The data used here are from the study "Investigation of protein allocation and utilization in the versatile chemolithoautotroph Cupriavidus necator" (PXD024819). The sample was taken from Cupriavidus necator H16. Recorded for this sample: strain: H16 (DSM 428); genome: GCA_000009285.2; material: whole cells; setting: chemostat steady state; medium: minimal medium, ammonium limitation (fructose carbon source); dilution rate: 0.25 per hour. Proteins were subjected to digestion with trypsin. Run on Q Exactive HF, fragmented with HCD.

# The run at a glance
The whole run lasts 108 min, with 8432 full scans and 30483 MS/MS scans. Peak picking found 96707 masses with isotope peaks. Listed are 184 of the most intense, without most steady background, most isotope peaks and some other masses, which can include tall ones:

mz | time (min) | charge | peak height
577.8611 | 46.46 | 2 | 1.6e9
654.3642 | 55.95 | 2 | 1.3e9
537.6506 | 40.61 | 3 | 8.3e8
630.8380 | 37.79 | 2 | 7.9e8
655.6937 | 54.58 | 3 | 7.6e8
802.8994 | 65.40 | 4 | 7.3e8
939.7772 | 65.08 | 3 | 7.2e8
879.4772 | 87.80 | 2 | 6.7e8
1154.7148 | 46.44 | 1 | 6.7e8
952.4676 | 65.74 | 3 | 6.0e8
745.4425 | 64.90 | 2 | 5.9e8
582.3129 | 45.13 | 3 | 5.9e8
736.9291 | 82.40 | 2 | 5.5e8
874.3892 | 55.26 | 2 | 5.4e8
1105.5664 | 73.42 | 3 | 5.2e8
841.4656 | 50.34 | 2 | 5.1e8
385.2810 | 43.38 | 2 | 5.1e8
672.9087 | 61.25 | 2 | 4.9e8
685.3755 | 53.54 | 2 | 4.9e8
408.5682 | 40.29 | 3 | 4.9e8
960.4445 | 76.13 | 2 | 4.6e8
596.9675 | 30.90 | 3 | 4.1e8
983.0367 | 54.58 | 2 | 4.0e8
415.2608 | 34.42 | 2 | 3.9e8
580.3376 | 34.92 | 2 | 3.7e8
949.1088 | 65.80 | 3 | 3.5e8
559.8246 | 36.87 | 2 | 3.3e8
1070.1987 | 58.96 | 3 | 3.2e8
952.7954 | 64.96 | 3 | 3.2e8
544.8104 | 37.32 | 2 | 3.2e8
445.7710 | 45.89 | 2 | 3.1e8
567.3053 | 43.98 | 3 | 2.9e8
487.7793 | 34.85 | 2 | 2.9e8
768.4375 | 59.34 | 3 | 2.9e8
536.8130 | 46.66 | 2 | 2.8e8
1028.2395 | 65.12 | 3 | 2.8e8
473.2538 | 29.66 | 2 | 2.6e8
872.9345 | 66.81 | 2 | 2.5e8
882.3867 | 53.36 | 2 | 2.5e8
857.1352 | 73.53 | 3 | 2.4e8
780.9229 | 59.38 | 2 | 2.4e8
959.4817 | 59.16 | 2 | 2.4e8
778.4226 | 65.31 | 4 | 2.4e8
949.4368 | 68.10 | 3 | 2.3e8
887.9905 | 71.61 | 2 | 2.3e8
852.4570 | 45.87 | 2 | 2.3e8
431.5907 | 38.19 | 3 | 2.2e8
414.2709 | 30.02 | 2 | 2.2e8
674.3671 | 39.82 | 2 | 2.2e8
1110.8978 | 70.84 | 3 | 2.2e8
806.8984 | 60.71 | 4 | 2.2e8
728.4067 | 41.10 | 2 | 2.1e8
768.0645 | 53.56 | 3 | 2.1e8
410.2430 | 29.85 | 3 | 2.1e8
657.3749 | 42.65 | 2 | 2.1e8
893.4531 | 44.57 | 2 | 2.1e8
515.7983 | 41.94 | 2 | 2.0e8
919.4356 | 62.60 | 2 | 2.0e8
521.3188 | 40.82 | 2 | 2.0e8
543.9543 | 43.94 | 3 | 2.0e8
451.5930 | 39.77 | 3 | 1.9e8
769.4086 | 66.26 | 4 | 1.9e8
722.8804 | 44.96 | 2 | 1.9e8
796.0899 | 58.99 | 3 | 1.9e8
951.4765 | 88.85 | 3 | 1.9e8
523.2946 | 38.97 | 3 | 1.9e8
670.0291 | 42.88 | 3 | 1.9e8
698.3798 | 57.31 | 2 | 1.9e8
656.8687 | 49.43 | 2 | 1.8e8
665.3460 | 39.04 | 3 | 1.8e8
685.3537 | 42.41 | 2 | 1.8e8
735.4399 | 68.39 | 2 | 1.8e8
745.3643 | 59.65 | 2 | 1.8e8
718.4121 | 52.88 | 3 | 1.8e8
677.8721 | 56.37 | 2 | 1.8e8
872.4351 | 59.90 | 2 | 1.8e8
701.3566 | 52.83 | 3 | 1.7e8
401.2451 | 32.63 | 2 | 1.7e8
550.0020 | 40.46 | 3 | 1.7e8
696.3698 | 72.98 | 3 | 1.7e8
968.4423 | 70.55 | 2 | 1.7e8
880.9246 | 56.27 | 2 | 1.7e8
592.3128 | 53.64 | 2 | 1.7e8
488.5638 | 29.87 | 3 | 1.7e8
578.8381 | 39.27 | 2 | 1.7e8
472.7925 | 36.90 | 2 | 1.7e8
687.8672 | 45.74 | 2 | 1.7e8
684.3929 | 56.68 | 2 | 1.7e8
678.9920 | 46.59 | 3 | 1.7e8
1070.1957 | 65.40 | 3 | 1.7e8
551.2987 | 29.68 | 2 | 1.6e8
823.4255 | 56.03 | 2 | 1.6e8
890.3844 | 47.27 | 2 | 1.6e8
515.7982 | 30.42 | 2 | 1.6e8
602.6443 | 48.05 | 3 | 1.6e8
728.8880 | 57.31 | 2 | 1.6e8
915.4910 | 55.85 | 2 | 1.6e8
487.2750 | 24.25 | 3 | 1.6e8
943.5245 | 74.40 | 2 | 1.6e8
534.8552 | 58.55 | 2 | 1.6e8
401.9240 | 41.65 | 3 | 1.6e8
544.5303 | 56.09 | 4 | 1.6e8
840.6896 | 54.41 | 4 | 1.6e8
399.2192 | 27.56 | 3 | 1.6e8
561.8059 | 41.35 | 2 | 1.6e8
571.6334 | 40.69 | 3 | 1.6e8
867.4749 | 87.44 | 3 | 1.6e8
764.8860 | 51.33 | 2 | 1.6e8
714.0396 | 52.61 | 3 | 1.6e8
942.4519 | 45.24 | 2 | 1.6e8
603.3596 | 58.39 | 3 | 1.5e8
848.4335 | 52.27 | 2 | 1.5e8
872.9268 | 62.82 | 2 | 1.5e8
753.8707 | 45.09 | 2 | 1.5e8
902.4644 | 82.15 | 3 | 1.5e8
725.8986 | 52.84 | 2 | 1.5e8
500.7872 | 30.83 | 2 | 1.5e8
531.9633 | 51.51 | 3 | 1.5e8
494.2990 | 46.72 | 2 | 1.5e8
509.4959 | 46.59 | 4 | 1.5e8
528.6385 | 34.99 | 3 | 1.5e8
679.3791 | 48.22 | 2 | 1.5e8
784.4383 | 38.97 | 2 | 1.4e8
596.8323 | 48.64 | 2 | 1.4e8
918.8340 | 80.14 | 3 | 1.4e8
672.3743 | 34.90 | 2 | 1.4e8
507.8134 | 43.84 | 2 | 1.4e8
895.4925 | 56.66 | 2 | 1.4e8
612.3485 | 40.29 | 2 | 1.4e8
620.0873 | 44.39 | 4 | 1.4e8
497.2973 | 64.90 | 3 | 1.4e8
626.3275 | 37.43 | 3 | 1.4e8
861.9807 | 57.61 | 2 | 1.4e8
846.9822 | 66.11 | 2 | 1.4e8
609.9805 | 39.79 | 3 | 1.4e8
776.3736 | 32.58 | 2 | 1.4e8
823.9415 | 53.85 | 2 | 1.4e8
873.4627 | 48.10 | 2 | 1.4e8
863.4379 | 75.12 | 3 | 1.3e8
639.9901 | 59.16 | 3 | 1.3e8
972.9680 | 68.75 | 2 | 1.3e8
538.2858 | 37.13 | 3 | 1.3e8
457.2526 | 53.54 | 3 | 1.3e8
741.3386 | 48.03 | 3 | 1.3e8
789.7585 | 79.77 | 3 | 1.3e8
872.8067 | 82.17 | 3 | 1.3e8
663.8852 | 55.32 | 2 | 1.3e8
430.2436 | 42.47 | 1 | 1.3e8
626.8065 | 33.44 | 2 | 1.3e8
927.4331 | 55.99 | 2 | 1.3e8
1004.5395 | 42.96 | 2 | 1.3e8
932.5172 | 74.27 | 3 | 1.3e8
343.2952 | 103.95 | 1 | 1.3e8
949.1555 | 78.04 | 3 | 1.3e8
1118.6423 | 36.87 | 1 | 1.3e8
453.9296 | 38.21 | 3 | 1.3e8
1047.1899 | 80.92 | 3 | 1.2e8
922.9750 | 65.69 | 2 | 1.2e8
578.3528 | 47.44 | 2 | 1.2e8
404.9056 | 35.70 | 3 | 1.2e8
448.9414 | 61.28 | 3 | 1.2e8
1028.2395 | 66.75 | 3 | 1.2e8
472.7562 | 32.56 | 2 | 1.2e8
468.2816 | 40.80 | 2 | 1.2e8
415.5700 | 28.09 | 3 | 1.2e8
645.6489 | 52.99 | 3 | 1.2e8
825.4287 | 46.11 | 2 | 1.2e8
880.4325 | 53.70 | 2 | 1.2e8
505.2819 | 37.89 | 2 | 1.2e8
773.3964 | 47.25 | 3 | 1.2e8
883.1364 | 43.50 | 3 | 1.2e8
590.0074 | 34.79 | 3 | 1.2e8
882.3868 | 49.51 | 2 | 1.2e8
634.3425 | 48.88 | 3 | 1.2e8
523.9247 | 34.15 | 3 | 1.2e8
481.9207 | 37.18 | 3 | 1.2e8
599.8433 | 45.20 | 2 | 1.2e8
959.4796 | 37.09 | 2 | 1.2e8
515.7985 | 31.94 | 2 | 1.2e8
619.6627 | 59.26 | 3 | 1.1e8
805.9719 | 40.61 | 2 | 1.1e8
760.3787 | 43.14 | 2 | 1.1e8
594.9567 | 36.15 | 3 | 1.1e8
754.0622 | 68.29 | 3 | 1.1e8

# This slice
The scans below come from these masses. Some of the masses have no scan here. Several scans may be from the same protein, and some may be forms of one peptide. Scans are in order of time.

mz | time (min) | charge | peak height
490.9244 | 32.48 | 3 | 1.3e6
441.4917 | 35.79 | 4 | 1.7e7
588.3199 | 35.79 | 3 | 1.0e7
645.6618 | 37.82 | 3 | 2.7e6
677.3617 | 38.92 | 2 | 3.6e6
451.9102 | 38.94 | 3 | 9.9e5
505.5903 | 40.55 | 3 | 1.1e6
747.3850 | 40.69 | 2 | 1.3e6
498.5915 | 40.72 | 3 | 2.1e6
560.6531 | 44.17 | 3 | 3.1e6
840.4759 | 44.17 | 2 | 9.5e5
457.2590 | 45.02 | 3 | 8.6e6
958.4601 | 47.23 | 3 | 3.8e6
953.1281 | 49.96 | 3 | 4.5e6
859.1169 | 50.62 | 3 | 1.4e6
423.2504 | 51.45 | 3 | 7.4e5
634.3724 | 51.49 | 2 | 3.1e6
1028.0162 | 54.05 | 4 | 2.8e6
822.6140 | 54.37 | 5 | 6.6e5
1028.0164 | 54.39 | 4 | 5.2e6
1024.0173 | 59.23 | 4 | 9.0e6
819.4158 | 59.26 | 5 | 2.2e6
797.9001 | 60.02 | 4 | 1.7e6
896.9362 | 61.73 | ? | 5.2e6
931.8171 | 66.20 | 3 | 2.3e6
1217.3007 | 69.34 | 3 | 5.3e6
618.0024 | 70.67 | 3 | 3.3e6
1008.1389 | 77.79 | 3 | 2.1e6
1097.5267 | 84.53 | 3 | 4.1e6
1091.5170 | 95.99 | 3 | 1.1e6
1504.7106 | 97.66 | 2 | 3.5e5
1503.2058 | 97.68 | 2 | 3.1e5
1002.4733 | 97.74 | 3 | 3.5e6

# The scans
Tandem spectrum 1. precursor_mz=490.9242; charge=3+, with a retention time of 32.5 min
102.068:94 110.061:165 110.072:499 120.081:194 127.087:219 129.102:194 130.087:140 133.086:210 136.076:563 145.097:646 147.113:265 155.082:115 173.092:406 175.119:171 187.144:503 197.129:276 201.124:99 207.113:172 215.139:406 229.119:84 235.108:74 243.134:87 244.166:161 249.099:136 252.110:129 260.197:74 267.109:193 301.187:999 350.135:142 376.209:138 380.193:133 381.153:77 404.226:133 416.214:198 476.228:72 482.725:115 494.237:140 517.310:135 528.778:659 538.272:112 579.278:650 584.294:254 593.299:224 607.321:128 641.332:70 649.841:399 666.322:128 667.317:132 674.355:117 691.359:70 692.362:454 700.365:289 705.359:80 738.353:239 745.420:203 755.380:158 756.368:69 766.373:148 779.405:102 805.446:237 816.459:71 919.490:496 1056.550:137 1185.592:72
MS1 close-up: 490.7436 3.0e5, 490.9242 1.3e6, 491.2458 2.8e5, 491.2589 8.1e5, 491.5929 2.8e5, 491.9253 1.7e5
Fragment ions:
147.113  y1
244.166  y2
301.187  y3
416.214  y4
579.278  y5
692.362  y6
805.446  y7
919.490  y8
1056.550  y9
528.778  y9++
1185.592  y10
593.299  y10++
649.841  y11++
700.365  y12++
173.092  b2
666.322  b6
779.405  b7
129.102  y1-H2O
130.087  y1-NH3
674.355  y6-H2O
584.294  y10-H2O++
641.332  y11-NH3++
691.359  y12-H2O++
155.082  b2-H2O
145.097  a2
187.144  TI-CO internal
197.129  TI-H2O internal
215.139  TI internal
243.134  IE internal
249.099  EH-H2O internal
252.110  HN internal
267.109  EH internal
380.193  IEH internal
381.153  EHN internal
494.237  IEHN internal
110.072  imm. H
136.076  imm. Y
Top hit: ATIEHNLLYDGPK
Posterior probability: 99%

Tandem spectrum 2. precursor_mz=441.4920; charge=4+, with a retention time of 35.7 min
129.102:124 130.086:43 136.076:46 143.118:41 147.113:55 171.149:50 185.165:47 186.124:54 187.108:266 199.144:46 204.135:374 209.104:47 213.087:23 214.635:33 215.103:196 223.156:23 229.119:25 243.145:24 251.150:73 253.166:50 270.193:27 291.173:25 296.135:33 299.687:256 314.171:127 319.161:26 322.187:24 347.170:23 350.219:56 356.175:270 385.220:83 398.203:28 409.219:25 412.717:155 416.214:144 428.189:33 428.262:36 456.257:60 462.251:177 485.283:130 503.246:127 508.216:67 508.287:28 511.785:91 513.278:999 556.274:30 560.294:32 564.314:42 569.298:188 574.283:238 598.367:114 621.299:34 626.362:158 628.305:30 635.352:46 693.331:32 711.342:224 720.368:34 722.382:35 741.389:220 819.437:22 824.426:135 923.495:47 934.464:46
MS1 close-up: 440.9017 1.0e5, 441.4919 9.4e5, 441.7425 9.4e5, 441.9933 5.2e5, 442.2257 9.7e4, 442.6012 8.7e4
Fragment ions:
147.113  y1
204.135  y2
319.161  y3
416.214  y4
503.246  y5
574.283  y6
711.342  y7
356.175  y7++
824.426  y8
412.717  y8++
923.495  y9
462.251  y9++
511.785  y10++
569.298  y11++
270.193  b2
385.220  b3
456.257  b4
513.278  b5
626.362  b6
741.389  b7
129.102  y1-H2O
130.086  y1-NH3
186.124  y2-H2O
187.108  y2-NH3
398.203  y4-H2O
556.274  y6-H2O
693.331  y7-H2O
347.170  y7-H2O++
560.294  y11-H2O++
253.166  b2-NH3
428.262  a4
485.283  a5
598.367  a6
171.149  VV-CO internal
199.144  VV internal
209.104  HA internal
213.087  PD internal
215.103  DV internal
223.156  LH-CO internal
229.119  LD internal
251.150  LH internal
296.135  HAS internal
314.171  DVV internal
322.187  LHA internal
350.219  VLH internal
409.219  LHAS internal
Top hit: LRDAGLDVVLHASPDGK
Posterior probability: 99%

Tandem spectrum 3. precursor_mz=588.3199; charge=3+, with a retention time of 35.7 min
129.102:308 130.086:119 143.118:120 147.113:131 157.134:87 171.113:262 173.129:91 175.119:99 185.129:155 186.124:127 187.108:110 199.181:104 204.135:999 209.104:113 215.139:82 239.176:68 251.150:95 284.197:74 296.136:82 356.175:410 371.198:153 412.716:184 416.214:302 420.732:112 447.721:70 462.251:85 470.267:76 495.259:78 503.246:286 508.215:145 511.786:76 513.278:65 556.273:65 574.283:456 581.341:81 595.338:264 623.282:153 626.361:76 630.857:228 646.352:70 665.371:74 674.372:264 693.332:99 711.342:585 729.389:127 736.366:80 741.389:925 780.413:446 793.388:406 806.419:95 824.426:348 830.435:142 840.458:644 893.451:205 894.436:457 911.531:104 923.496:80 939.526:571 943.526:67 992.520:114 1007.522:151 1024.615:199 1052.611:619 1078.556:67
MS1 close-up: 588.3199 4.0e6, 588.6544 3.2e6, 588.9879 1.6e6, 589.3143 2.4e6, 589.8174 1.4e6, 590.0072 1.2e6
The same neutral mass as scan 2, at another charge and at about the same time. Shared peaks include that scan's y6, y7, y7++, y8, y8++, y9, y9++ and y10++.
Fragment ions:
147.113  y1
204.135  y2
416.214  y4
503.246  y5
574.283  y6
711.342  y7
356.175  y7++
824.426  y8
412.716  y8++
923.496  y9
462.251  y9++
511.786  y10++
513.278  b5
626.361  b6
741.389  b7
371.198  b7++
840.458  b8
420.732  b8++
939.526  b9
470.267  b9++
1052.611  b10
595.338  b11++
630.857  b12++
674.372  b13++
780.413  b15++
129.102  y1-H2O
130.086  y1-NH3
186.124  y2-H2O
187.108  y2-NH3
556.273  y6-H2O
693.332  y7-H2O
806.419  y8-H2O
665.371  b13-H2O++
911.531  a9
1024.615  a10
209.104  HA internal
251.150  LH internal
296.136  HAS internal
Top hit: LRDAGLDVVLHASPDGK
Posterior probability: 99%
Probably mixed in: VALTGLTM[+15.9949]AER, charge 2, m/z 589.32; its peaks: b2 171.113, y1 175.119, b3 284.197, y5 623.282, y6 736.366, y7 793.388, y8 894.436, y9 1007.522, y10 1078.556

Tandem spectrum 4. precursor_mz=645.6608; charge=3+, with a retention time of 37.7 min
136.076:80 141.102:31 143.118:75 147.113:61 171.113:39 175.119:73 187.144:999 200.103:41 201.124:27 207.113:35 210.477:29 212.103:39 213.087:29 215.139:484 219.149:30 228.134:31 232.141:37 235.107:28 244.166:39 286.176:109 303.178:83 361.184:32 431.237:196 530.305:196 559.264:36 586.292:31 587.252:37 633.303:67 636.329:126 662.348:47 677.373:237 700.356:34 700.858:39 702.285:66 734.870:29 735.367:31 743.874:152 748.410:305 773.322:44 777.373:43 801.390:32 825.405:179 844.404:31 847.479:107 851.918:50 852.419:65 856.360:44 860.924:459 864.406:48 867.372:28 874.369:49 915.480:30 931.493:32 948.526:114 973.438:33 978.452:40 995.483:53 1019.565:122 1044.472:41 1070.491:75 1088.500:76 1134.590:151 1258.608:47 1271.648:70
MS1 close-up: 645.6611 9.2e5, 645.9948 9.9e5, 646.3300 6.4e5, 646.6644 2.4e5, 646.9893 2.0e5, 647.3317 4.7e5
Fragment ions:
175.119  y1
232.141  y2
303.178  y3
431.237  y4
530.305  y5
677.373  y6
748.410  y7
847.479  y8
948.526  y9
1019.565  y10
1134.590  y11
1271.648  y12
636.329  y12++
700.356  y14++
743.874  y15++
825.405  y16++
860.924  y17++
215.139  b2
286.176  b3
801.390  b8
1088.500  b11
1258.608  b13
852.419  b17++
931.493  y9-NH3
734.870  y15-H2O++
735.367  y15-NH3++
851.918  y17-H2O++
1070.491  b11-H2O
187.144  a2
143.118  VA-CO internal
171.113  VA internal
200.103  QA internal
201.124  TV internal
207.113  AY-CO internal
228.134  VQ internal
235.107  AY internal
136.076  imm. Y
700.858  y14++ isotope
Top hit: TLAYSGAHDATVAFVQAGR
Posterior probability: 99%

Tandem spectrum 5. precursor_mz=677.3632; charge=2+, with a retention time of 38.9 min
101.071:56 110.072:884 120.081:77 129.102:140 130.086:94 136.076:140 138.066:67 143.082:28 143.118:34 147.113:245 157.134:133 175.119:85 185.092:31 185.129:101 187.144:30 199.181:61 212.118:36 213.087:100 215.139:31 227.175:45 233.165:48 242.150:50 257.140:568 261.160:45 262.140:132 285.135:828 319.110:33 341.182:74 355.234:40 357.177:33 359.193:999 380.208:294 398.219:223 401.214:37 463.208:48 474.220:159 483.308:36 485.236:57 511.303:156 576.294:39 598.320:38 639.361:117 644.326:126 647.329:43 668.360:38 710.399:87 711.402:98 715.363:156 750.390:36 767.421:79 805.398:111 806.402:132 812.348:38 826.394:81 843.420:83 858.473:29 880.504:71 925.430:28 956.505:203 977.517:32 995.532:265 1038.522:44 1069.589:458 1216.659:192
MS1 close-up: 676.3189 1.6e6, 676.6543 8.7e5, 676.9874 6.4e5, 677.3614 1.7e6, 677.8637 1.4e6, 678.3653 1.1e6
Fragment ions:
147.113  y1
262.140  y2
359.193  y3
474.220  y4
644.326  y6
715.363  y7
843.420  y8
956.505  y9
1069.589  y10
1216.659  y11
285.135  b2
398.219  b3
511.303  b4
639.361  b5
710.399  b6
767.421  b7
880.504  b8
995.532  b9
129.102  y1-H2O
130.086  y1-NH3
341.182  y3-H2O
826.394  y8-NH3
380.208  b3-H2O
750.390  b7-NH3
977.517  b9-H2O
257.140  a2
483.308  a4
668.360  precursor-H2O++
185.092  DP-CO internal
199.181  LL-CO internal
213.087  DP internal
227.175  LL internal
233.165  FL-CO internal
242.150  LQ internal
261.160  FL internal
355.234  LLQ internal
357.177  AGID internal
101.071  imm. Q
110.072  imm. H
120.081  imm. F
Top hit: HFLLQAGIDPDK
Posterior probability: 99%
Probably mixed in: AALTAGC[+57.0215]DMVLIC[+57.0215]NHPER, charge 3, m/z 676.65; its peaks: b2 143.082, y1 175.119, y3 401.214, y6 812.348, y7 925.430, y8 1038.522

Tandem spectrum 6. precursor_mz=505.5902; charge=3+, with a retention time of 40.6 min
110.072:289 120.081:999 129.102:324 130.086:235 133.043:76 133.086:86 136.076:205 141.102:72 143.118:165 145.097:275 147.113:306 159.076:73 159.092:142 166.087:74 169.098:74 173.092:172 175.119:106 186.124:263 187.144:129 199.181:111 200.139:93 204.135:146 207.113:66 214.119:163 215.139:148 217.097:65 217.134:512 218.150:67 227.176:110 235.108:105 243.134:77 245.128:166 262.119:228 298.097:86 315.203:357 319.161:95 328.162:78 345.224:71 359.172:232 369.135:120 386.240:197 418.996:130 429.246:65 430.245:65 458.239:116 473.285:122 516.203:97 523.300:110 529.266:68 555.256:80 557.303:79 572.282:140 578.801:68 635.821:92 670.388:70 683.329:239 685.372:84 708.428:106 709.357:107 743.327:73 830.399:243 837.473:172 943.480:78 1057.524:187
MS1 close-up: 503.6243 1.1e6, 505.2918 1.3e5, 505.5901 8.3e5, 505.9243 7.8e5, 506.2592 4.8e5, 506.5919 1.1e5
Fragment ions:
147.113  y1
218.150  y2
315.203  y3
386.240  y4
523.300  y5
683.329  y6
830.399  y7
943.480  y8
1057.524  y9
529.266  y9++
578.801  y10++
635.821  y11++
709.357  y12++
245.128  b2
359.172  b3
458.239  b4
572.282  b5
685.372  b6
129.102  y1-H2O
130.086  y1-NH3
200.139  y2-H2O
555.256  b5-NH3
217.134  a2
430.245  a4
141.102  AP-CO internal
169.098  AP internal
186.124  NV-CO internal
214.119  NV internal
262.119  FN internal
298.097  C[+57.0215]H internal
328.162  NVN internal
369.135  C[+57.0215]HA internal
516.203  FC[+57.0215]HA internal
110.072  imm. H
120.081  imm. F
133.043  imm. C(cam)
Top hit: PFNVNLFC[+57.0215]HAPAK
Posterior probability: 99%

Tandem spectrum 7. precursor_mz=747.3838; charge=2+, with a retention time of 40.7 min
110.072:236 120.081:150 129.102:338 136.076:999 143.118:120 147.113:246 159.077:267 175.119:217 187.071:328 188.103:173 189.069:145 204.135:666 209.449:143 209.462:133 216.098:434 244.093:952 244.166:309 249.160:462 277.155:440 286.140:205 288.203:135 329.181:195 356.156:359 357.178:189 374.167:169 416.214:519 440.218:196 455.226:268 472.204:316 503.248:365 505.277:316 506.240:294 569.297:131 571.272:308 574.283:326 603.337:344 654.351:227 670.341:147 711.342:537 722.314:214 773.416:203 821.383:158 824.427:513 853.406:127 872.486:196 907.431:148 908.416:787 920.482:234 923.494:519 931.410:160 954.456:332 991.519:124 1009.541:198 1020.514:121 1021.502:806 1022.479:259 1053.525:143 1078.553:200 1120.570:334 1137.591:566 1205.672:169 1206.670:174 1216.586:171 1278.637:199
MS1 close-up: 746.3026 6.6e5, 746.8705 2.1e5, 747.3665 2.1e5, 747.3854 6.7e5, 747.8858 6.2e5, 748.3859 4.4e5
Compared with scan 3, this peptide measures about 269.18 Da lighter. Shared peaks include scan 3's y1, y2, y4, y5, y6, y7, y8 and y9. Moved by the same mass: scan 3's b5 to 244.093 (b3 here), b6 to 357.178 (b4 here), b7 to 472.204 (b5 here), b8 to 571.272 (b6 here), b9 to 670.341 (b7 here).
Fragment ions:
147.113  y1
204.135  y2
416.214  y4
503.248  y5
574.283  y6
711.342  y7
824.427  y8
923.494  y9
1137.591  y11
569.297  y11++
654.351  y13++
187.071  b2
244.093  b3
357.178  b4
472.204  b5
571.272  b6
670.341  b7
920.482  b9
991.519  b10
1078.553  b11
129.102  y1-H2O
1120.570  y11-NH3
159.077  a2
216.098  a3
329.181  a4
286.140  GLD internal
110.072  imm. H
Top hit: DAGLDVVLHASPDGK
Posterior probability: 99%

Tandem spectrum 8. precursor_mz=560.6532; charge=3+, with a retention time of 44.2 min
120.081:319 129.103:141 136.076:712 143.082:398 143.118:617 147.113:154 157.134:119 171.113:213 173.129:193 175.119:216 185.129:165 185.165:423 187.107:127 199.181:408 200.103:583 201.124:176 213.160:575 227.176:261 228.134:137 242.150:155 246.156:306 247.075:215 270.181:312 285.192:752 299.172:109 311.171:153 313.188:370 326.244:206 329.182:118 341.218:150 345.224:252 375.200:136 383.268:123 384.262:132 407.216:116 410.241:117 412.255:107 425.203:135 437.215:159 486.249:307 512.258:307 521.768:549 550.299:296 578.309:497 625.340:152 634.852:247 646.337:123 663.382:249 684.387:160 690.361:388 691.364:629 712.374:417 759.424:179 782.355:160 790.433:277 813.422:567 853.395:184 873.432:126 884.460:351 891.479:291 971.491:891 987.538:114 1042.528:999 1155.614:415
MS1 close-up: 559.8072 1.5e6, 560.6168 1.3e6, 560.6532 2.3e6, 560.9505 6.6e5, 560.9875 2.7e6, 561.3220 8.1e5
Fragment ions:
175.119  y1
246.156  y2
375.200  y3
512.258  y4
625.340  y5
712.374  y6
813.422  y7
407.216  y7++
884.460  y8
971.491  y9
486.249  y9++
1042.528  y10
521.768  y10++
1155.614  y11
578.309  y11++
634.852  y12++
684.387  y13++
143.082  b2
200.103  b3
313.188  b4
412.255  b5
285.192  a4
384.262  a5
143.118  GI-CO internal
157.134  LA-CO internal
171.113  GI internal
173.129  SL-CO internal
185.129  LA internal
185.165  IV-CO internal
199.181  LL-CO internal
201.124  SL internal
213.160  IV internal
227.176  LL internal
242.150  AGI internal
270.181  GIV internal
326.244  IVL internal
341.218  AGIV internal
383.268  GIVL internal
Top hit: AAGIVLLASATSLHEAR
Posterior probability: 99%
Probably mixed in: EHGLIIYADEIYDK, charge 3, m/z 560.28; its peaks: y1 147.113, y3 425.203, b4 437.215, b5 550.299, b6 663.382, y6 782.355, y7 853.395

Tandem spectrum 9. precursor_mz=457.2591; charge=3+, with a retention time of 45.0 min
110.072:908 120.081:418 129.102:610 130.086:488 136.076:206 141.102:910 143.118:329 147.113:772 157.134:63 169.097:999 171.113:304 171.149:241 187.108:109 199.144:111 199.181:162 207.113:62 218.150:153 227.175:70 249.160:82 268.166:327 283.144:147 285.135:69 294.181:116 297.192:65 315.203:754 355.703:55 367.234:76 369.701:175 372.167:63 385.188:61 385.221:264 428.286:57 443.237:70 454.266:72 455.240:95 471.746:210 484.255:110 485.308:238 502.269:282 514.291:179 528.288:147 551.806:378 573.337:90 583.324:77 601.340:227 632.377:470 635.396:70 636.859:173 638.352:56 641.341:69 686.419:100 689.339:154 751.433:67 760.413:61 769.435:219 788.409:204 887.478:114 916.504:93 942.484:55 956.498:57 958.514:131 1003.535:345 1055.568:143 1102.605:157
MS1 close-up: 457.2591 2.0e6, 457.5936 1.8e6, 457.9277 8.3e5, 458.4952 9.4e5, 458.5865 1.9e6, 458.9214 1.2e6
Fragment ions:
147.113  y1
218.150  y2
315.203  y3
428.286  y4
485.308  y5
632.377  y6
769.435  y7
385.221  y7++
916.504  y8
1003.535  y9
502.269  y9++
1102.605  y10
551.806  y10++
636.859  y12++
169.097  b2
268.166  b3
367.234  b4
454.266  b5
601.340  b6
369.701  b7++
443.237  b8++
942.484  b9
471.746  b9++
1055.568  b10
528.288  b10++
129.102  y1-H2O
130.086  y1-NH3
297.192  y3-H2O
583.324  b6-H2O
141.102  a2
573.337  a6
143.118  AV-CO internal
171.113  AV internal
171.149  VV-CO internal
187.108  VS internal
199.144  VV internal
285.135  FH internal
372.167  SFH internal
455.240  HFGL internal
110.072  imm. H
120.081  imm. F
Top hit: PAVVSFHFGLPAK
Posterior probability: 99%

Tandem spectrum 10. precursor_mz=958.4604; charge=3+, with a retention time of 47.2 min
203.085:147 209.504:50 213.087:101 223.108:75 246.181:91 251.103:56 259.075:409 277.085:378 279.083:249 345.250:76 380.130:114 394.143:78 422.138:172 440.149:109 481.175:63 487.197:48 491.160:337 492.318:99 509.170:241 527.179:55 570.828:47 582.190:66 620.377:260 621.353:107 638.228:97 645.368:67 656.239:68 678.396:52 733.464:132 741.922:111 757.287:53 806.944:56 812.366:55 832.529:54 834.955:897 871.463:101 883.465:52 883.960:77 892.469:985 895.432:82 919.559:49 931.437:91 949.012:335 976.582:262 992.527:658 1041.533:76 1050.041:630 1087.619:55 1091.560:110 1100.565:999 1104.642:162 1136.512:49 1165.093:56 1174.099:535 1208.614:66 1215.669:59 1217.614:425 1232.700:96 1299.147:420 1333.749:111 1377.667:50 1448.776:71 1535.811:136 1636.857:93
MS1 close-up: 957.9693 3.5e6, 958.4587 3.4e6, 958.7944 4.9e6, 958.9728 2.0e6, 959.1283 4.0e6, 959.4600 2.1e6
Fragment ions:
645.368  y7
871.463  y9
570.828  y11++
621.353  y12++
741.922  y14++
834.955  y16++
892.469  y17++
949.012  y18++
992.527  y19++
1050.041  y20++
1100.565  y21++
1174.099  y22++
1217.614  y23++
1299.147  y24++
277.085  b2
440.149  b3
527.179  b4
883.465  y17-H2O++
883.960  y17-NH3++
1041.533  y20-NH3++
1091.560  y21-H2O++
1165.093  y22-H2O++
1208.614  y23-H2O++
213.087  b2-CH4SO
259.075  b2-H2O
422.138  b3-H2O
509.170  b4-H2O
656.239  b5-H2O
757.287  b6-H2O
223.108  YS-CO internal
251.103  YS internal
Top hit: EM[+15.9949]YSFTDSLN[+0.9840]GEQLTLRPEGTAAAVR
Posterior probability: 99%

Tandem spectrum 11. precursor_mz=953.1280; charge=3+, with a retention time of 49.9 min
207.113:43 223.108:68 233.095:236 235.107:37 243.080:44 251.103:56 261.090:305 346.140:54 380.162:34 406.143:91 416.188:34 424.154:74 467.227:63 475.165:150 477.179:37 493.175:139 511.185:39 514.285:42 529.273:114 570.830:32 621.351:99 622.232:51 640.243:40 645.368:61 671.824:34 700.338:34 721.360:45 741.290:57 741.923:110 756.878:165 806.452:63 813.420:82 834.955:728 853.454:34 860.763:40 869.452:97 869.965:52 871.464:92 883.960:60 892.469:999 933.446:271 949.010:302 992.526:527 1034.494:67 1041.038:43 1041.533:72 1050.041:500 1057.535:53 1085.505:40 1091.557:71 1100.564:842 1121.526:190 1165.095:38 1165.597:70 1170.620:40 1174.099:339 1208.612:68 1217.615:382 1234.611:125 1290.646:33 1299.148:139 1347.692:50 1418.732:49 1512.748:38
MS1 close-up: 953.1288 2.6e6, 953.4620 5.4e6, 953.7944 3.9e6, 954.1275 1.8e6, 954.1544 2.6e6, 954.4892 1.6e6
Relative to scan 10, the neutral mass is about 16.00 Da lighter. Recurring here: scan 10's y17++, y18++, y19++, y20++, y21++, y22++, y23++ and y24++. Moved by the same mass: scan 10's b2 to 261.090, b3 to 424.154, b4 to 511.185.
Fragment ions:
645.368  y7
871.464  y9
514.285  y10++
570.830  y11++
621.351  y12++
741.923  y14++
806.452  y15++
834.955  y16++
892.469  y17++
949.010  y18++
992.526  y19++
1050.041  y20++
1100.564  y21++
1174.099  y22++
1217.615  y23++
1299.148  y24++
261.090  b2
424.154  b3
511.185  b4
853.454  y9-H2O
883.960  y17-NH3++
1041.038  y20-H2O++
1041.533  y20-NH3++
1091.557  y21-H2O++
1165.095  y22-H2O++
1208.612  y23-H2O++
243.080  b2-H2O
406.143  b3-H2O
493.175  b4-H2O
640.243  b5-H2O
741.290  b6-H2O
233.095  a2
207.113  SF-CO internal
223.108  YS-CO internal
235.107  SF internal
251.103  YS internal
1165.597  y22-H2O++ isotope
Top hit: EMYSFTDSLN[+0.9840]GEQLTLRPEGTAAAVR
Posterior probability: 99%

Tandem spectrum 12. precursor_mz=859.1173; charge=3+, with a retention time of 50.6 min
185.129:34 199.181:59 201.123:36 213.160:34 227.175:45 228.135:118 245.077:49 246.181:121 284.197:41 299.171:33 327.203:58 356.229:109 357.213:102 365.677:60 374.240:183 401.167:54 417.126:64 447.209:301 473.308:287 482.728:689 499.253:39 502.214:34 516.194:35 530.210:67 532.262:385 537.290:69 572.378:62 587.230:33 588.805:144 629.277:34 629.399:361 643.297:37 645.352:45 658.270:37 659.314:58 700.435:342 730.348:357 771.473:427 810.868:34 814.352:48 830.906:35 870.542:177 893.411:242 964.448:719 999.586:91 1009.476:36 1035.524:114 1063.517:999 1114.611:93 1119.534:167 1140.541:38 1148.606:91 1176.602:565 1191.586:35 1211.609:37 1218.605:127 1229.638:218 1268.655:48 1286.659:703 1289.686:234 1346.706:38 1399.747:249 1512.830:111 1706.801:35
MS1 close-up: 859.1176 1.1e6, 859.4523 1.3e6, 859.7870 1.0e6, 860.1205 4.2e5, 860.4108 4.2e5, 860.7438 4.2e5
Fragment ions:
246.181  y2
374.240  y3
473.308  y4
572.378  y5
629.399  y6
700.435  y7
771.473  y8
870.542  y9
999.586  y10
1114.611  y11
1229.638  y12
1286.659  y13
1399.747  y14
1512.830  y15
659.314  b7
730.348  b8
365.677  b8++
893.411  b9
447.209  b9++
964.448  b10
482.728  b10++
1063.517  b11
532.262  b11++
1176.602  b12
588.805  b12++
1289.686  b13
645.352  b13++
1346.706  b14
356.229  y3-H2O
357.213  y3-NH3
1268.655  y13-H2O
1035.524  a11
1148.606  a12
199.181  II-CO internal
213.160  VI internal
227.175  II internal
228.135  VQ internal
245.077  DE internal
284.197  AVI internal
299.171  VAAG internal
327.203  VVQ internal
401.167  IGDD internal
417.126  GDDE internal
Top hit: RADTSGAAYAVIIGDDEVAAGVVQVK
Posterior probability: 99%

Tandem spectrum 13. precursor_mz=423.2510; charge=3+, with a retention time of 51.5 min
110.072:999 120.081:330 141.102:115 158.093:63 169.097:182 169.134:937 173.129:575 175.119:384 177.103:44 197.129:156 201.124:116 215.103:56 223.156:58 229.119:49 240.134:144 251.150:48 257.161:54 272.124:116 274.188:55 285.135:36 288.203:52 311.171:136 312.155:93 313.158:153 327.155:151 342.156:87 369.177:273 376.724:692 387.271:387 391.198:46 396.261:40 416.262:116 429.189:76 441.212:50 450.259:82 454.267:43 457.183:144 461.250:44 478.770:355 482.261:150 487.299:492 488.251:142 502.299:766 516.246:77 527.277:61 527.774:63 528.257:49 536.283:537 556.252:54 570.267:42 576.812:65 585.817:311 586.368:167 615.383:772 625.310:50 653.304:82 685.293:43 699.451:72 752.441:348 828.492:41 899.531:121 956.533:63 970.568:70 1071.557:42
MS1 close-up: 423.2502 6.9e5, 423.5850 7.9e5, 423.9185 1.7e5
Fragment ions:
175.119  y1
288.203  y2
416.262  y3
487.299  y4
586.368  y5
699.451  y6
828.492  y7
899.531  y8
970.568  y9
201.124  b2
158.093  y1-NH3
173.129  a2
Top hit: SLPAAELVAQLR
Posterior probability: 99%

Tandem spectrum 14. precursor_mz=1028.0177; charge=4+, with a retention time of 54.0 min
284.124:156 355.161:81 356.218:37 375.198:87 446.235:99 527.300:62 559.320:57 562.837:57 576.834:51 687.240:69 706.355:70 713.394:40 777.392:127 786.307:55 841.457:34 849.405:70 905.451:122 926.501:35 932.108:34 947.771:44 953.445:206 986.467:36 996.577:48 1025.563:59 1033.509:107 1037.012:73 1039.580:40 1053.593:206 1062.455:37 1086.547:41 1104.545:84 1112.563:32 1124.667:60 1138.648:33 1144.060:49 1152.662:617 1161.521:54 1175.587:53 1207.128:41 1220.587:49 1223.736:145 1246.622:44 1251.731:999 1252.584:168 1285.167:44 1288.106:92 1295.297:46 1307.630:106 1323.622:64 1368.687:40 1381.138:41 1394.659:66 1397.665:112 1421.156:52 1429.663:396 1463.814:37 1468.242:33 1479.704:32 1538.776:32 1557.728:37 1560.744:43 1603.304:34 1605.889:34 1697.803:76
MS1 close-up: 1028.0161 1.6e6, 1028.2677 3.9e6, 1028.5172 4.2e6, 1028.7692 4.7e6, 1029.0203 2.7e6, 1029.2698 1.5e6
Fragment ions:
375.198  y3
446.235  y4
559.320  y5
706.355  y6
777.392  y7
905.451  y8
1033.509  y9
1104.545  y10
1175.587  y11
1246.622  y12
1560.744  y15
1697.803  y16
849.405  y16++
1037.012  y19++
1086.547  y20++
1144.060  y21++
1252.584  y23++
1288.106  y24++
1323.622  y25++
1381.138  y26++
1429.663  y27++
953.445  y27+++
986.467  y28+++
356.218  b3
996.577  b8
1053.593  b9
527.300  b9++
1152.662  b10
576.834  b10++
1251.731  b11
1463.814  b13
1605.889  b15
1538.776  b29++
713.394  y7-CH4SO
841.457  y8-CH4SO
1368.687  y14-CH4SO
1220.587  y23-CH4SO++
1397.665  y27-CH4SO++
1421.156  y27-NH3++
1124.667  a10
1223.736  a11
284.124  PDA internal
355.161  PDAA internal
Top hit: IIELIREEGVVPDAAGC[+57.0215]DVYLVHQGEAAAQQAM[+15.9949]IAAER
Posterior probability: 99%

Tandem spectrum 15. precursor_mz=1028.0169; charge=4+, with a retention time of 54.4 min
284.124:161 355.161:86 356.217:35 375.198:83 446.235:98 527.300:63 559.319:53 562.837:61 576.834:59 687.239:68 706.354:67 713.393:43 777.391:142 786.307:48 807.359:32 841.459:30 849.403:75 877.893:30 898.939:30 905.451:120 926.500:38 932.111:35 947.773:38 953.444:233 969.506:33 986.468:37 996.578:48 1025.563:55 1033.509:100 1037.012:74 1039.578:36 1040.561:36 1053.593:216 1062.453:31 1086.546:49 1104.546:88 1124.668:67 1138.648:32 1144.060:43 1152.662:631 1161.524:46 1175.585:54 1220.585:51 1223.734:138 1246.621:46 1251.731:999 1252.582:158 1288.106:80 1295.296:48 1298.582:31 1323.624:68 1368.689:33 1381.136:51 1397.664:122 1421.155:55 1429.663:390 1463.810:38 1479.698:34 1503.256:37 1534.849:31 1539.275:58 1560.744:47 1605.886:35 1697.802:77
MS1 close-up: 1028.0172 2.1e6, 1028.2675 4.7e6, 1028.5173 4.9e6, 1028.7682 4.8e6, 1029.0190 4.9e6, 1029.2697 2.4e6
The same precursor as scan 14 and at about the same time. Recurring here: scan 14's y21++, y23++, y24++, y25++, y26++, y27++, y27+++ and y28+++.
Fragment ions:
375.198  y3
446.235  y4
559.319  y5
706.354  y6
777.391  y7
905.451  y8
1033.509  y9
1104.546  y10
1175.585  y11
1246.621  y12
1560.744  y15
1697.802  y16
849.403  y16++
898.939  y17++
1037.012  y19++
1086.546  y20++
1144.060  y21++
1252.582  y23++
1288.106  y24++
1323.624  y25++
1381.136  y26++
1429.663  y27++
953.444  y27+++
986.468  y28+++
356.217  b3
996.578  b8
1053.593  b9
527.300  b9++
1152.662  b10
576.834  b10++
1251.731  b11
1463.810  b13
1534.849  b14
1605.886  b15
1503.256  b28++
713.393  y7-CH4SO
969.506  y9-CH4SO
1368.689  y14-CH4SO
1220.585  y23-CH4SO++
1397.664  y27-CH4SO++
1421.155  y27-NH3++
1124.668  a10
1223.734  a11
284.124  PDA internal
355.161  PDAA internal
Top hit: IIELIREEGVVPDAAGC[+57.0215]DVYLVHQGEAAAQQAM[+15.9949]IAAER
Posterior probability: 99%

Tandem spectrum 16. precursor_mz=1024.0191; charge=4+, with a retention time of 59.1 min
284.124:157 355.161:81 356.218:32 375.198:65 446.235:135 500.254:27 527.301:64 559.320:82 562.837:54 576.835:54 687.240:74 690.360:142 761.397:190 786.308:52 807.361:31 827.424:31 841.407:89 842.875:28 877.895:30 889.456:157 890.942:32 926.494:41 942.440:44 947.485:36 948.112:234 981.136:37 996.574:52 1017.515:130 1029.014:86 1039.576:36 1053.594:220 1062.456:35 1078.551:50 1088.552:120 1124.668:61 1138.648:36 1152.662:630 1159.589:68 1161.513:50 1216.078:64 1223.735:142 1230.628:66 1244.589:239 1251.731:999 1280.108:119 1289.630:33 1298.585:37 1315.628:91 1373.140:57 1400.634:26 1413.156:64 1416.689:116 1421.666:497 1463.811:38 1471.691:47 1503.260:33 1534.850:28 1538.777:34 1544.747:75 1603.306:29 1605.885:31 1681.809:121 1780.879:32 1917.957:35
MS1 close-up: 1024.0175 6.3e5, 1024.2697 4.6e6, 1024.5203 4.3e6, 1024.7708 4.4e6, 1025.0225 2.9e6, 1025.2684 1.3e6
Compared with scan 15, this peptide measures about 15.99 Da lighter. The peaks in common include scan 15's b11, b13, b14, b15, b28++, y3, y4 and y5. Shifted by that mass: that scan's y6 to 690.360, y7 to 761.397, y8 to 889.456, y9 to 1017.515, y10 to 1088.552.
Fragment ions:
375.198  y3
446.235  y4
559.320  y5
690.360  y6
761.397  y7
889.456  y8
1017.515  y9
1088.552  y10
1159.589  y11
1230.628  y12
1416.689  y14
1544.747  y15
1681.809  y16
841.407  y16++
1780.879  y17
890.942  y17++
947.485  y18++
1029.014  y19++
1078.551  y20++
1216.078  y22++
1244.589  y23++
1280.108  y24++
1315.628  y25++
1373.140  y26++
1421.666  y27++
948.112  y27+++
981.136  y28+++
1289.630  y36+++
356.218  b3
996.574  b8
1053.594  b9
527.301  b9++
1152.662  b10
576.835  b10++
1251.731  b11
1463.811  b13
1534.850  b14
1605.885  b15
1503.260  b28++
1538.777  b29++
500.254  y9-H2O++
1413.156  y27-NH3++
1124.668  a10
1223.735  a11
284.124  PDA internal
355.161  PDAA internal
Top hit: IIELIREEGVVPDAAGC[+57.0215]DVYLVHQGEAAAQQAMIAAER
Posterior probability: 99%

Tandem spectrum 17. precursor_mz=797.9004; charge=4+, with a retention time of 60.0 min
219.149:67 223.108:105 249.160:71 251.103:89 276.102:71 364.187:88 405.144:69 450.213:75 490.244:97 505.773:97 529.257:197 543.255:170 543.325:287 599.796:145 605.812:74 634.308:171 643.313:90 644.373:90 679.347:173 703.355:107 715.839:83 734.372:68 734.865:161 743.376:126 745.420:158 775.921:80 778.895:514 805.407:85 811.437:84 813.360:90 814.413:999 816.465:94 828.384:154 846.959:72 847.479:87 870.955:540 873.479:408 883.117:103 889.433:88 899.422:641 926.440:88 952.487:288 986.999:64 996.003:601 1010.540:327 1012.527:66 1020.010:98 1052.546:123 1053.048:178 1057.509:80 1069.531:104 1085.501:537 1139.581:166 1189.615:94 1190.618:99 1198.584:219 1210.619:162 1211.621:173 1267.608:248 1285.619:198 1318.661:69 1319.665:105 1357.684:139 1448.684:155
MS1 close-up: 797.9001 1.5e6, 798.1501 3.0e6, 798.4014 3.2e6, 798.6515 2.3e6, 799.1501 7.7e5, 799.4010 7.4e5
Fragment ions:
543.325  y5
644.373  y6
745.420  y7
816.465  y8
873.479  y9
1010.540  y10
505.773  y10++
1139.581  y11
1210.619  y12
605.812  y12++
1357.684  y13
679.347  y13++
743.376  y14++
778.895  y15++
814.413  y16++
870.955  y17++
952.487  y18++
996.003  y19++
1052.546  y20++
828.384  b7
899.422  b8
450.213  b8++
1085.501  b9
543.255  b9++
1198.584  b10
599.796  b10++
1285.619  b11
643.313  b11++
1448.684  b12
734.372  y14-H2O++
734.865  y14-NH3++
805.407  y16-H2O++
986.999  y19-H2O++
1267.608  b11-H2O
634.308  b11-H2O++
715.839  b12-H2O++
1057.509  a9
223.108  SY-CO internal
251.103  SY internal
364.187  LSY internal
1053.048  y20++ isotope
1211.621  y12 isotope
Top hit: ADEVREQAWLSYLAAQFAEHGATTPASLR
Posterior probability: 99%

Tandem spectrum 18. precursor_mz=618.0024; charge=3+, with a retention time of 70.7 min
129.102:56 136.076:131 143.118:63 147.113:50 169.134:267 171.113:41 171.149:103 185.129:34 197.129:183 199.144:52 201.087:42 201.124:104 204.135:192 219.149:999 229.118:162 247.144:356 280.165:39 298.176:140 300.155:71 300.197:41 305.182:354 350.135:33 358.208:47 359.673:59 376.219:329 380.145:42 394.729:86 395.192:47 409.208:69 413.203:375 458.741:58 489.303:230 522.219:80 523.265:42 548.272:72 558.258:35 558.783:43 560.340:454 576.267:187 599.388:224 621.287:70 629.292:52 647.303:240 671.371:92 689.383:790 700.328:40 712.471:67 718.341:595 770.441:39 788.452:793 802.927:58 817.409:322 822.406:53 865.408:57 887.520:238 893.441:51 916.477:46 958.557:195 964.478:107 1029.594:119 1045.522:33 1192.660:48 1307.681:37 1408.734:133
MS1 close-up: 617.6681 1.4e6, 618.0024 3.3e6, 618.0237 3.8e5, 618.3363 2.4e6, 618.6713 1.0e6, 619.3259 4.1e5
Fragment ions:
147.113  y1
204.135  y2
305.182  y3
376.219  y4
489.303  y5
560.340  y6
689.383  y7
788.452  y8
394.729  y8++
887.520  y9
958.557  y10
1029.594  y11
1192.660  y12
1307.681  y13
1408.734  y14
802.927  y16++
247.144  b2
822.406  b7
893.441  b8
964.478  b9
129.102  y1-H2O
358.208  y4-H2O
671.371  y7-H2O
770.441  y8-H2O
219.149  a2
143.118  AV-CO internal
169.134  VP-CO internal
171.113  AV internal
171.149  VV-CO internal
185.129  AL internal
197.129  VP internal
199.144  VV internal
201.087  EA internal
201.124  VT internal
229.118  VE internal
280.165  PVT-H2O internal
298.176  PVT internal
300.155  VEA internal
350.135  DYA internal
380.145  TDY internal
413.203  PVTD internal
576.267  PVTDY internal
647.303  PVTDYA internal
136.076  imm. Y
Top hit: FVPVTDYAAVVEALATGK picked at isotope +1
Posterior probability: 99%

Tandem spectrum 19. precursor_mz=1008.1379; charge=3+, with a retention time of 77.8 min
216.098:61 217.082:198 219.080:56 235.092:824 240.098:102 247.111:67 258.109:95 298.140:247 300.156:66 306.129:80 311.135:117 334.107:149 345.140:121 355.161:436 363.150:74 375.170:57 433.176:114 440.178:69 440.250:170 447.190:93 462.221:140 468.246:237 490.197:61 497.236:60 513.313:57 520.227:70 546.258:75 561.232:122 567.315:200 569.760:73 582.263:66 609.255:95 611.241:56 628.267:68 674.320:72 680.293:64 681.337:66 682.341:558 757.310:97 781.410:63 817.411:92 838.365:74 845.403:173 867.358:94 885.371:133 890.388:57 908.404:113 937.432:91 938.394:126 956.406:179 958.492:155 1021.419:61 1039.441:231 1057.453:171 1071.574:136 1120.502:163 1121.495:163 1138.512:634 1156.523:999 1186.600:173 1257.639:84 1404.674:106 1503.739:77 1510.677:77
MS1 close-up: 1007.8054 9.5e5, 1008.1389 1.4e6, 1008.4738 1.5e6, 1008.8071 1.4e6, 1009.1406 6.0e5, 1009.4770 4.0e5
Fragment ions:
235.092  y2
306.129  y3
363.150  y4
462.221  y5
609.255  y6
680.293  y7
908.404  y9
258.109  b2
757.310  b8
885.371  b9
956.406  b10
1057.453  b11
1156.523  b12
1510.677  b16
217.082  y2-H2O
345.140  y4-H2O
890.388  y9-H2O
240.098  b2-H2O
311.135  b3-H2O
440.178  b4-H2O
611.241  b7-H2O
867.358  b9-H2O
938.394  b10-H2O
1039.441  b11-H2O
1138.512  b12-H2O
216.098  GAS internal
219.080  AM[+15.9949] internal
247.111  M[+15.9949]V internal
298.140  PAE internal
300.156  EGL internal
334.107  DAM[+15.9949] internal
355.161  PAEG internal
375.170  AM[+15.9949]VG internal
433.176  DAM[+15.9949]V internal
447.190  IDAM[+15.9949] internal
468.246  PAEGL internal
567.315  PAEGLV internal
Top hit: EQAEGGGQQATVPAEGLVDYLIDAM[+15.9949]VGASE picked at isotope +1
Posterior probability: 90%

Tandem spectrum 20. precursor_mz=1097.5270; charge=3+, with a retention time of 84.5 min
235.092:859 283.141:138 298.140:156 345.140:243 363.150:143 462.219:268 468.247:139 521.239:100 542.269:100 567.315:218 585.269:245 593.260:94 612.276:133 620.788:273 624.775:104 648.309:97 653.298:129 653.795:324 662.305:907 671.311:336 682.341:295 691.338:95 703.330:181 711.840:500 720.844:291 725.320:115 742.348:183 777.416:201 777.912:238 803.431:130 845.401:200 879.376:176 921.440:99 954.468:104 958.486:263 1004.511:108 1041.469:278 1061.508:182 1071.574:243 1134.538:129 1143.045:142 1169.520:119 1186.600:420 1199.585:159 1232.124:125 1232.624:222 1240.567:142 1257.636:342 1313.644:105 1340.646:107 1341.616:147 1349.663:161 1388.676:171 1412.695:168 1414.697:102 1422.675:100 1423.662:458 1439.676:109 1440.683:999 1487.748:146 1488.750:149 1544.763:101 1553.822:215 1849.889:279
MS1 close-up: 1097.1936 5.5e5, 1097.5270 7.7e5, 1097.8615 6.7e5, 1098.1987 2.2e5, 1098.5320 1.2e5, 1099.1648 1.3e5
Fragment ions:
235.092  y2
363.150  y4
462.219  y5
593.260  y6
1849.889  y18
542.269  b4
742.348  b6
1041.469  b10
521.239  b10++
1169.520  b11
585.269  b11++
1240.567  b12
620.788  b12++
1341.616  b13
671.311  b13++
1440.683  b14
720.844  b14++
954.468  b19++
1061.508  b21++
1143.045  b22++
1199.585  b23++
1313.644  b25++
345.140  y4-H2O
725.320  b6-NH3
612.276  b12-NH3++
662.305  b13-H2O++
1422.675  b14-H2O
1423.662  b14-NH3
711.840  b14-H2O++
1134.538  b22-NH3++
1340.646  b26-NH3++
1412.695  a14
298.140  PAE internal
468.247  PAEGL internal
567.315  PAEGLV internal
Top hit: QREQAEGGGQQATVPAEGLVDYLIDAMVGASE picked at isotope +1
Posterior probability: 99%

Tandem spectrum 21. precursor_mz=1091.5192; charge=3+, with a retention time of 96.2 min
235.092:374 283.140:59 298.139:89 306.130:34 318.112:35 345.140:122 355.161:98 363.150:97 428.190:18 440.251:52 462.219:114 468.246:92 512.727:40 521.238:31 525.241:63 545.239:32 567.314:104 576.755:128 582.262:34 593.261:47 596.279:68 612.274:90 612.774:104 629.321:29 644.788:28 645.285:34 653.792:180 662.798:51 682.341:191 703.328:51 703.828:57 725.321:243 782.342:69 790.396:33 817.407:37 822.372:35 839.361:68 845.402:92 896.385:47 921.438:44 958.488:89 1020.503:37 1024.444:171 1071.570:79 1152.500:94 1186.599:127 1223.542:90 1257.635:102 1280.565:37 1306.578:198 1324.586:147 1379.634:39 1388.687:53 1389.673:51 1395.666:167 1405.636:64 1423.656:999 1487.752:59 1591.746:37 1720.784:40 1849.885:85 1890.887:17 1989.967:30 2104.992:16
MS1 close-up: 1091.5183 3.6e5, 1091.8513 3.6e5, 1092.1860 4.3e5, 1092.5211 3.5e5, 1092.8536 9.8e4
Fragment ions:
235.092  y2
306.130  y3
363.150  y4
462.219  y5
593.261  y6
1849.885  y18
525.241  b4
596.279  b5
725.321  b6
782.342  b7
839.361  b8
896.385  b9
1024.444  b10
512.727  b10++
1152.500  b11
576.755  b11++
1223.542  b12
612.274  b12++
1324.586  b13
662.798  b13++
1423.656  b14
1591.746  b16
1720.784  b17
1890.887  b19
1989.967  b20
2104.992  b21
345.140  y4-H2O
1306.578  b13-H2O
653.792  b13-H2O++
1405.636  b14-H2O
703.328  b14-H2O++
1395.666  a14
298.139  PAE internal
318.112  DAM internal
355.161  PAEG internal
468.246  PAEGL internal
567.314  PAEGLV internal
612.774  b12++ isotope
703.828  b14-H2O++ isotope
Top hit: [-17.0265]-QREQAEGGGQQATVPAEGLVDYLIDAMVGASE
Posterior probability: 99%

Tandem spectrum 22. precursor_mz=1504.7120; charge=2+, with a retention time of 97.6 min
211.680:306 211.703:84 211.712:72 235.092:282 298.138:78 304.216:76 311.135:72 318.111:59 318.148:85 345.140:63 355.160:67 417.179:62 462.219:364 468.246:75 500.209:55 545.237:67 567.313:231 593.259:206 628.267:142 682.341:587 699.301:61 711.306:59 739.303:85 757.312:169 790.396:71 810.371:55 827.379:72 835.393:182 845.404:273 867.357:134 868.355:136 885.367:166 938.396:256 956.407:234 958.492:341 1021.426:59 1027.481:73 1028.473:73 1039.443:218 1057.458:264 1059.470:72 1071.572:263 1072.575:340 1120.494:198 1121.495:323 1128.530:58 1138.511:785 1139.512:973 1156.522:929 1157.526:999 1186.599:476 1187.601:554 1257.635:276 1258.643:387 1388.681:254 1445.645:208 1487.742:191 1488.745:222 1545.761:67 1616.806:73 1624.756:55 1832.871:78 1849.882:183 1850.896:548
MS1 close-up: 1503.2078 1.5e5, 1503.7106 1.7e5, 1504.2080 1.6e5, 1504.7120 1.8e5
Fragment ions:
235.092  y2
462.219  y5
593.259  y6
1849.882  y18
757.312  b8
885.367  b9
956.407  b10
1057.458  b11
1156.522  b12
345.140  y4-H2O
311.135  b3-H2O
739.303  b8-H2O
867.357  b9-H2O
938.396  b10-H2O
1039.443  b11-H2O
1138.511  b12-H2O
1128.530  a12
298.138  PAE internal
318.111  DAM internal
355.160  PAEG internal
417.179  DAMV internal
468.246  PAEGL internal
567.313  PAEGLV internal
868.355  b9-H2O isotope
1139.512  b12-H2O isotope
1157.526  b12 isotope
1850.896  y18 isotope
Top hit: EQAEGGGQQATVPAEGLVDYLIDAMVGASE picked at isotope +3
Posterior probability: 90%

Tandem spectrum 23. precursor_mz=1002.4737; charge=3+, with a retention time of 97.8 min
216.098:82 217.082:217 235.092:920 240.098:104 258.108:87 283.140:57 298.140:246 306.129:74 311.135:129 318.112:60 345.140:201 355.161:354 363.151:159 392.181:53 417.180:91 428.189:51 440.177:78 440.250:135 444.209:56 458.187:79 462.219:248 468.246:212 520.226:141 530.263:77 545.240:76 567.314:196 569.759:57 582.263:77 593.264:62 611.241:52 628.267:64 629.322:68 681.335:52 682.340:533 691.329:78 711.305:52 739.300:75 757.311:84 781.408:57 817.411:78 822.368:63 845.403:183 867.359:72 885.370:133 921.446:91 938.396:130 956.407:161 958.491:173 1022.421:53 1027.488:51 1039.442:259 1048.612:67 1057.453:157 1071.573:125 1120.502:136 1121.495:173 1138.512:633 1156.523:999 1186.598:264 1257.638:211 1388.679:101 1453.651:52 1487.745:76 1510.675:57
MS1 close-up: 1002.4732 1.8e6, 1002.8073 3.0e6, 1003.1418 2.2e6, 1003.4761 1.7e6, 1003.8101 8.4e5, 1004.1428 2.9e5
Relative to scan 21, the neutral mass is about 267.14 Da lighter. The peaks in common include scan 21's y2, y3, y4, y5 and y6. Moved by the same mass: that scan's b4 to 258.108 (b2 here), b6 to 458.187 (b4 here), b10 to 757.311 (b8 here), b11 to 885.370 (b9 here), b12 to 956.407 (b10 here).
Fragment ions:
235.092  y2
306.129  y3
363.151  y4
462.219  y5
593.264  y6
258.108  b2
458.187  b4
757.311  b8
885.370  b9
956.407  b10
1057.453  b11
1156.523  b12
1453.651  b15
1510.675  b16
217.082  y2-H2O
345.140  y4-H2O
444.209  y5-H2O
240.098  b2-H2O
311.135  b3-H2O
440.177  b4-H2O
611.241  b7-H2O
739.300  b8-H2O
867.359  b9-H2O
938.396  b10-H2O
1039.442  b11-H2O
1138.512  b12-H2O
216.098  GAS internal
298.140  PAE internal
318.112  DAM internal
355.161  PAEG internal
392.181  DYL internal
417.180  DAMV internal
468.246  PAEGL internal
567.314  PAEGLV internal
Top hit: EQAEGGGQQATVPAEGLVDYLIDAMVGASE
Posterior probability: 90%

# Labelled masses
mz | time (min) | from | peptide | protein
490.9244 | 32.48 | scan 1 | ATIEHNLLYDGPK | hisS
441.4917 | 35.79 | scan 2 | LRDAGLDVVLHASPDGK | hisS
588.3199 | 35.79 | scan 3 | LRDAGLDVVLHASPDGK | hisS
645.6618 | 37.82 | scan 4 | TLAYSGAHDATVAFVQAGR | Selenate ABC transporter substrate-binding protein (A0AAE6DIA4)
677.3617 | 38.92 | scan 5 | HFLLQAGIDPDK | Selenate ABC transporter substrate-binding protein (A0AAE6DIA4)
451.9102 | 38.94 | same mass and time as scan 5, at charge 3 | HFLLQAGIDPDK | Selenate ABC transporter substrate-binding protein (A0AAE6DIA4)
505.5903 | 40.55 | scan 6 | PFNVNLFC[+57.0215]HAPAK | Nitronate monooxygenase (Q0K0C9)
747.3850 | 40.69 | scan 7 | DAGLDVVLHASPDGK | hisS
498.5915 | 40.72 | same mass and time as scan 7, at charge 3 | DAGLDVVLHASPDGK | hisS
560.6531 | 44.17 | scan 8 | AAGIVLLASATSLHEAR | Nitronate monooxygenase (Q0K0C9)
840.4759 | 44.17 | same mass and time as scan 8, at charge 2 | AAGIVLLASATSLHEAR | Nitronate monooxygenase (Q0K0C9)
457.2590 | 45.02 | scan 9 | PAVVSFHFGLPAK | Nitronate monooxygenase (Q0K0C9)
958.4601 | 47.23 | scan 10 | EM[+15.9949]YSFTDSLN[+0.9840]GEQLTLRPEGTAAAVR | hisS
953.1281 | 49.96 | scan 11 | EMYSFTDSLN[+0.9840]GEQLTLRPEGTAAAVR | hisS
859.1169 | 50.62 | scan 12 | RADTSGAAYAVIIGDDEVAAGVVQVK | hisS
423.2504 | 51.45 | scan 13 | SLPAAELVAQLR | Nitronate monooxygenase (Q0K0C9)
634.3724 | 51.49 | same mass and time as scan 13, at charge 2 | SLPAAELVAQLR | Nitronate monooxygenase (Q0K0C9)
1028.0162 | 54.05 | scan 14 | IIELIREEGVVPDAAGC[+57.0215]DVYLVHQGEAAAQQAM[+15.9949]IAAER | hisS
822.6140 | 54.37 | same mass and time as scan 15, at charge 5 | IIELIREEGVVPDAAGC[+57.0215]DVYLVHQGEAAAQQAM[+15.9949]IAAER | hisS
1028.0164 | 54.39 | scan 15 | IIELIREEGVVPDAAGC[+57.0215]DVYLVHQGEAAAQQAM[+15.9949]IAAER | hisS
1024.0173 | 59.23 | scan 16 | IIELIREEGVVPDAAGC[+57.0215]DVYLVHQGEAAAQQAMIAAER | hisS
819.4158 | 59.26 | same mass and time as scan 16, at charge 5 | IIELIREEGVVPDAAGC[+57.0215]DVYLVHQGEAAAQQAMIAAER | hisS
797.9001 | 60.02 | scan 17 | ADEVREQAWLSYLAAQFAEHGATTPASLR | Nitronate monooxygenase (Q0K0C9)
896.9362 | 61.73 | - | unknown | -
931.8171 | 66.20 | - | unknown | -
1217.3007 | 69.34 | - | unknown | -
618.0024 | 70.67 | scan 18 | FVPVTDYAAVVEALATGK picked at isotope +1 | Selenate ABC transporter substrate-binding protein (A0AAE6DIA4)
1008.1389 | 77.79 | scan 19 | EQAEGGGQQATVPAEGLVDYLIDAM[+15.9949]VGASE picked at isotope +1 | hisS
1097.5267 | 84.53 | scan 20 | QREQAEGGGQQATVPAEGLVDYLIDAMVGASE picked at isotope +1 | hisS
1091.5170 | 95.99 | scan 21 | [-17.0265]-QREQAEGGGQQATVPAEGLVDYLIDAMVGASE | hisS
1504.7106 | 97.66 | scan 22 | EQAEGGGQQATVPAEGLVDYLIDAMVGASE picked at isotope +3 | hisS
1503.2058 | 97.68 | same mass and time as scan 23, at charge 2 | EQAEGGGQQATVPAEGLVDYLIDAMVGASE | hisS
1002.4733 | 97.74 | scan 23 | EQAEGGGQQATVPAEGLVDYLIDAMVGASE | hisS

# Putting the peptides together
- Scans 1, 2, 3, 7, 10, 11, 12, 14, 15, 16, 19, 20, 21, 22 and 23: 8 peptides of Histidine--tRNA ligase (hisS, Q0K963). These scans cover residues 86-124, 332-386, 396-421 and 425-456 of its 456 residues.
- Scans 4, 5 and 18: 3 peptides of Selenate ABC transporter substrate-binding protein (E6A55_20595, A0AAE6DIA4). These scans cover residues 60-77, 149-160 and 164-182 of its 283 residues.
- Scans 6, 8, 9, 13 and 17: 5 peptides of Nitronate monooxygenase (H16_B1763, Q0K0C9). These scans cover residues 73-114, 135-147, 155-171 and 343-354 of its 374 residues.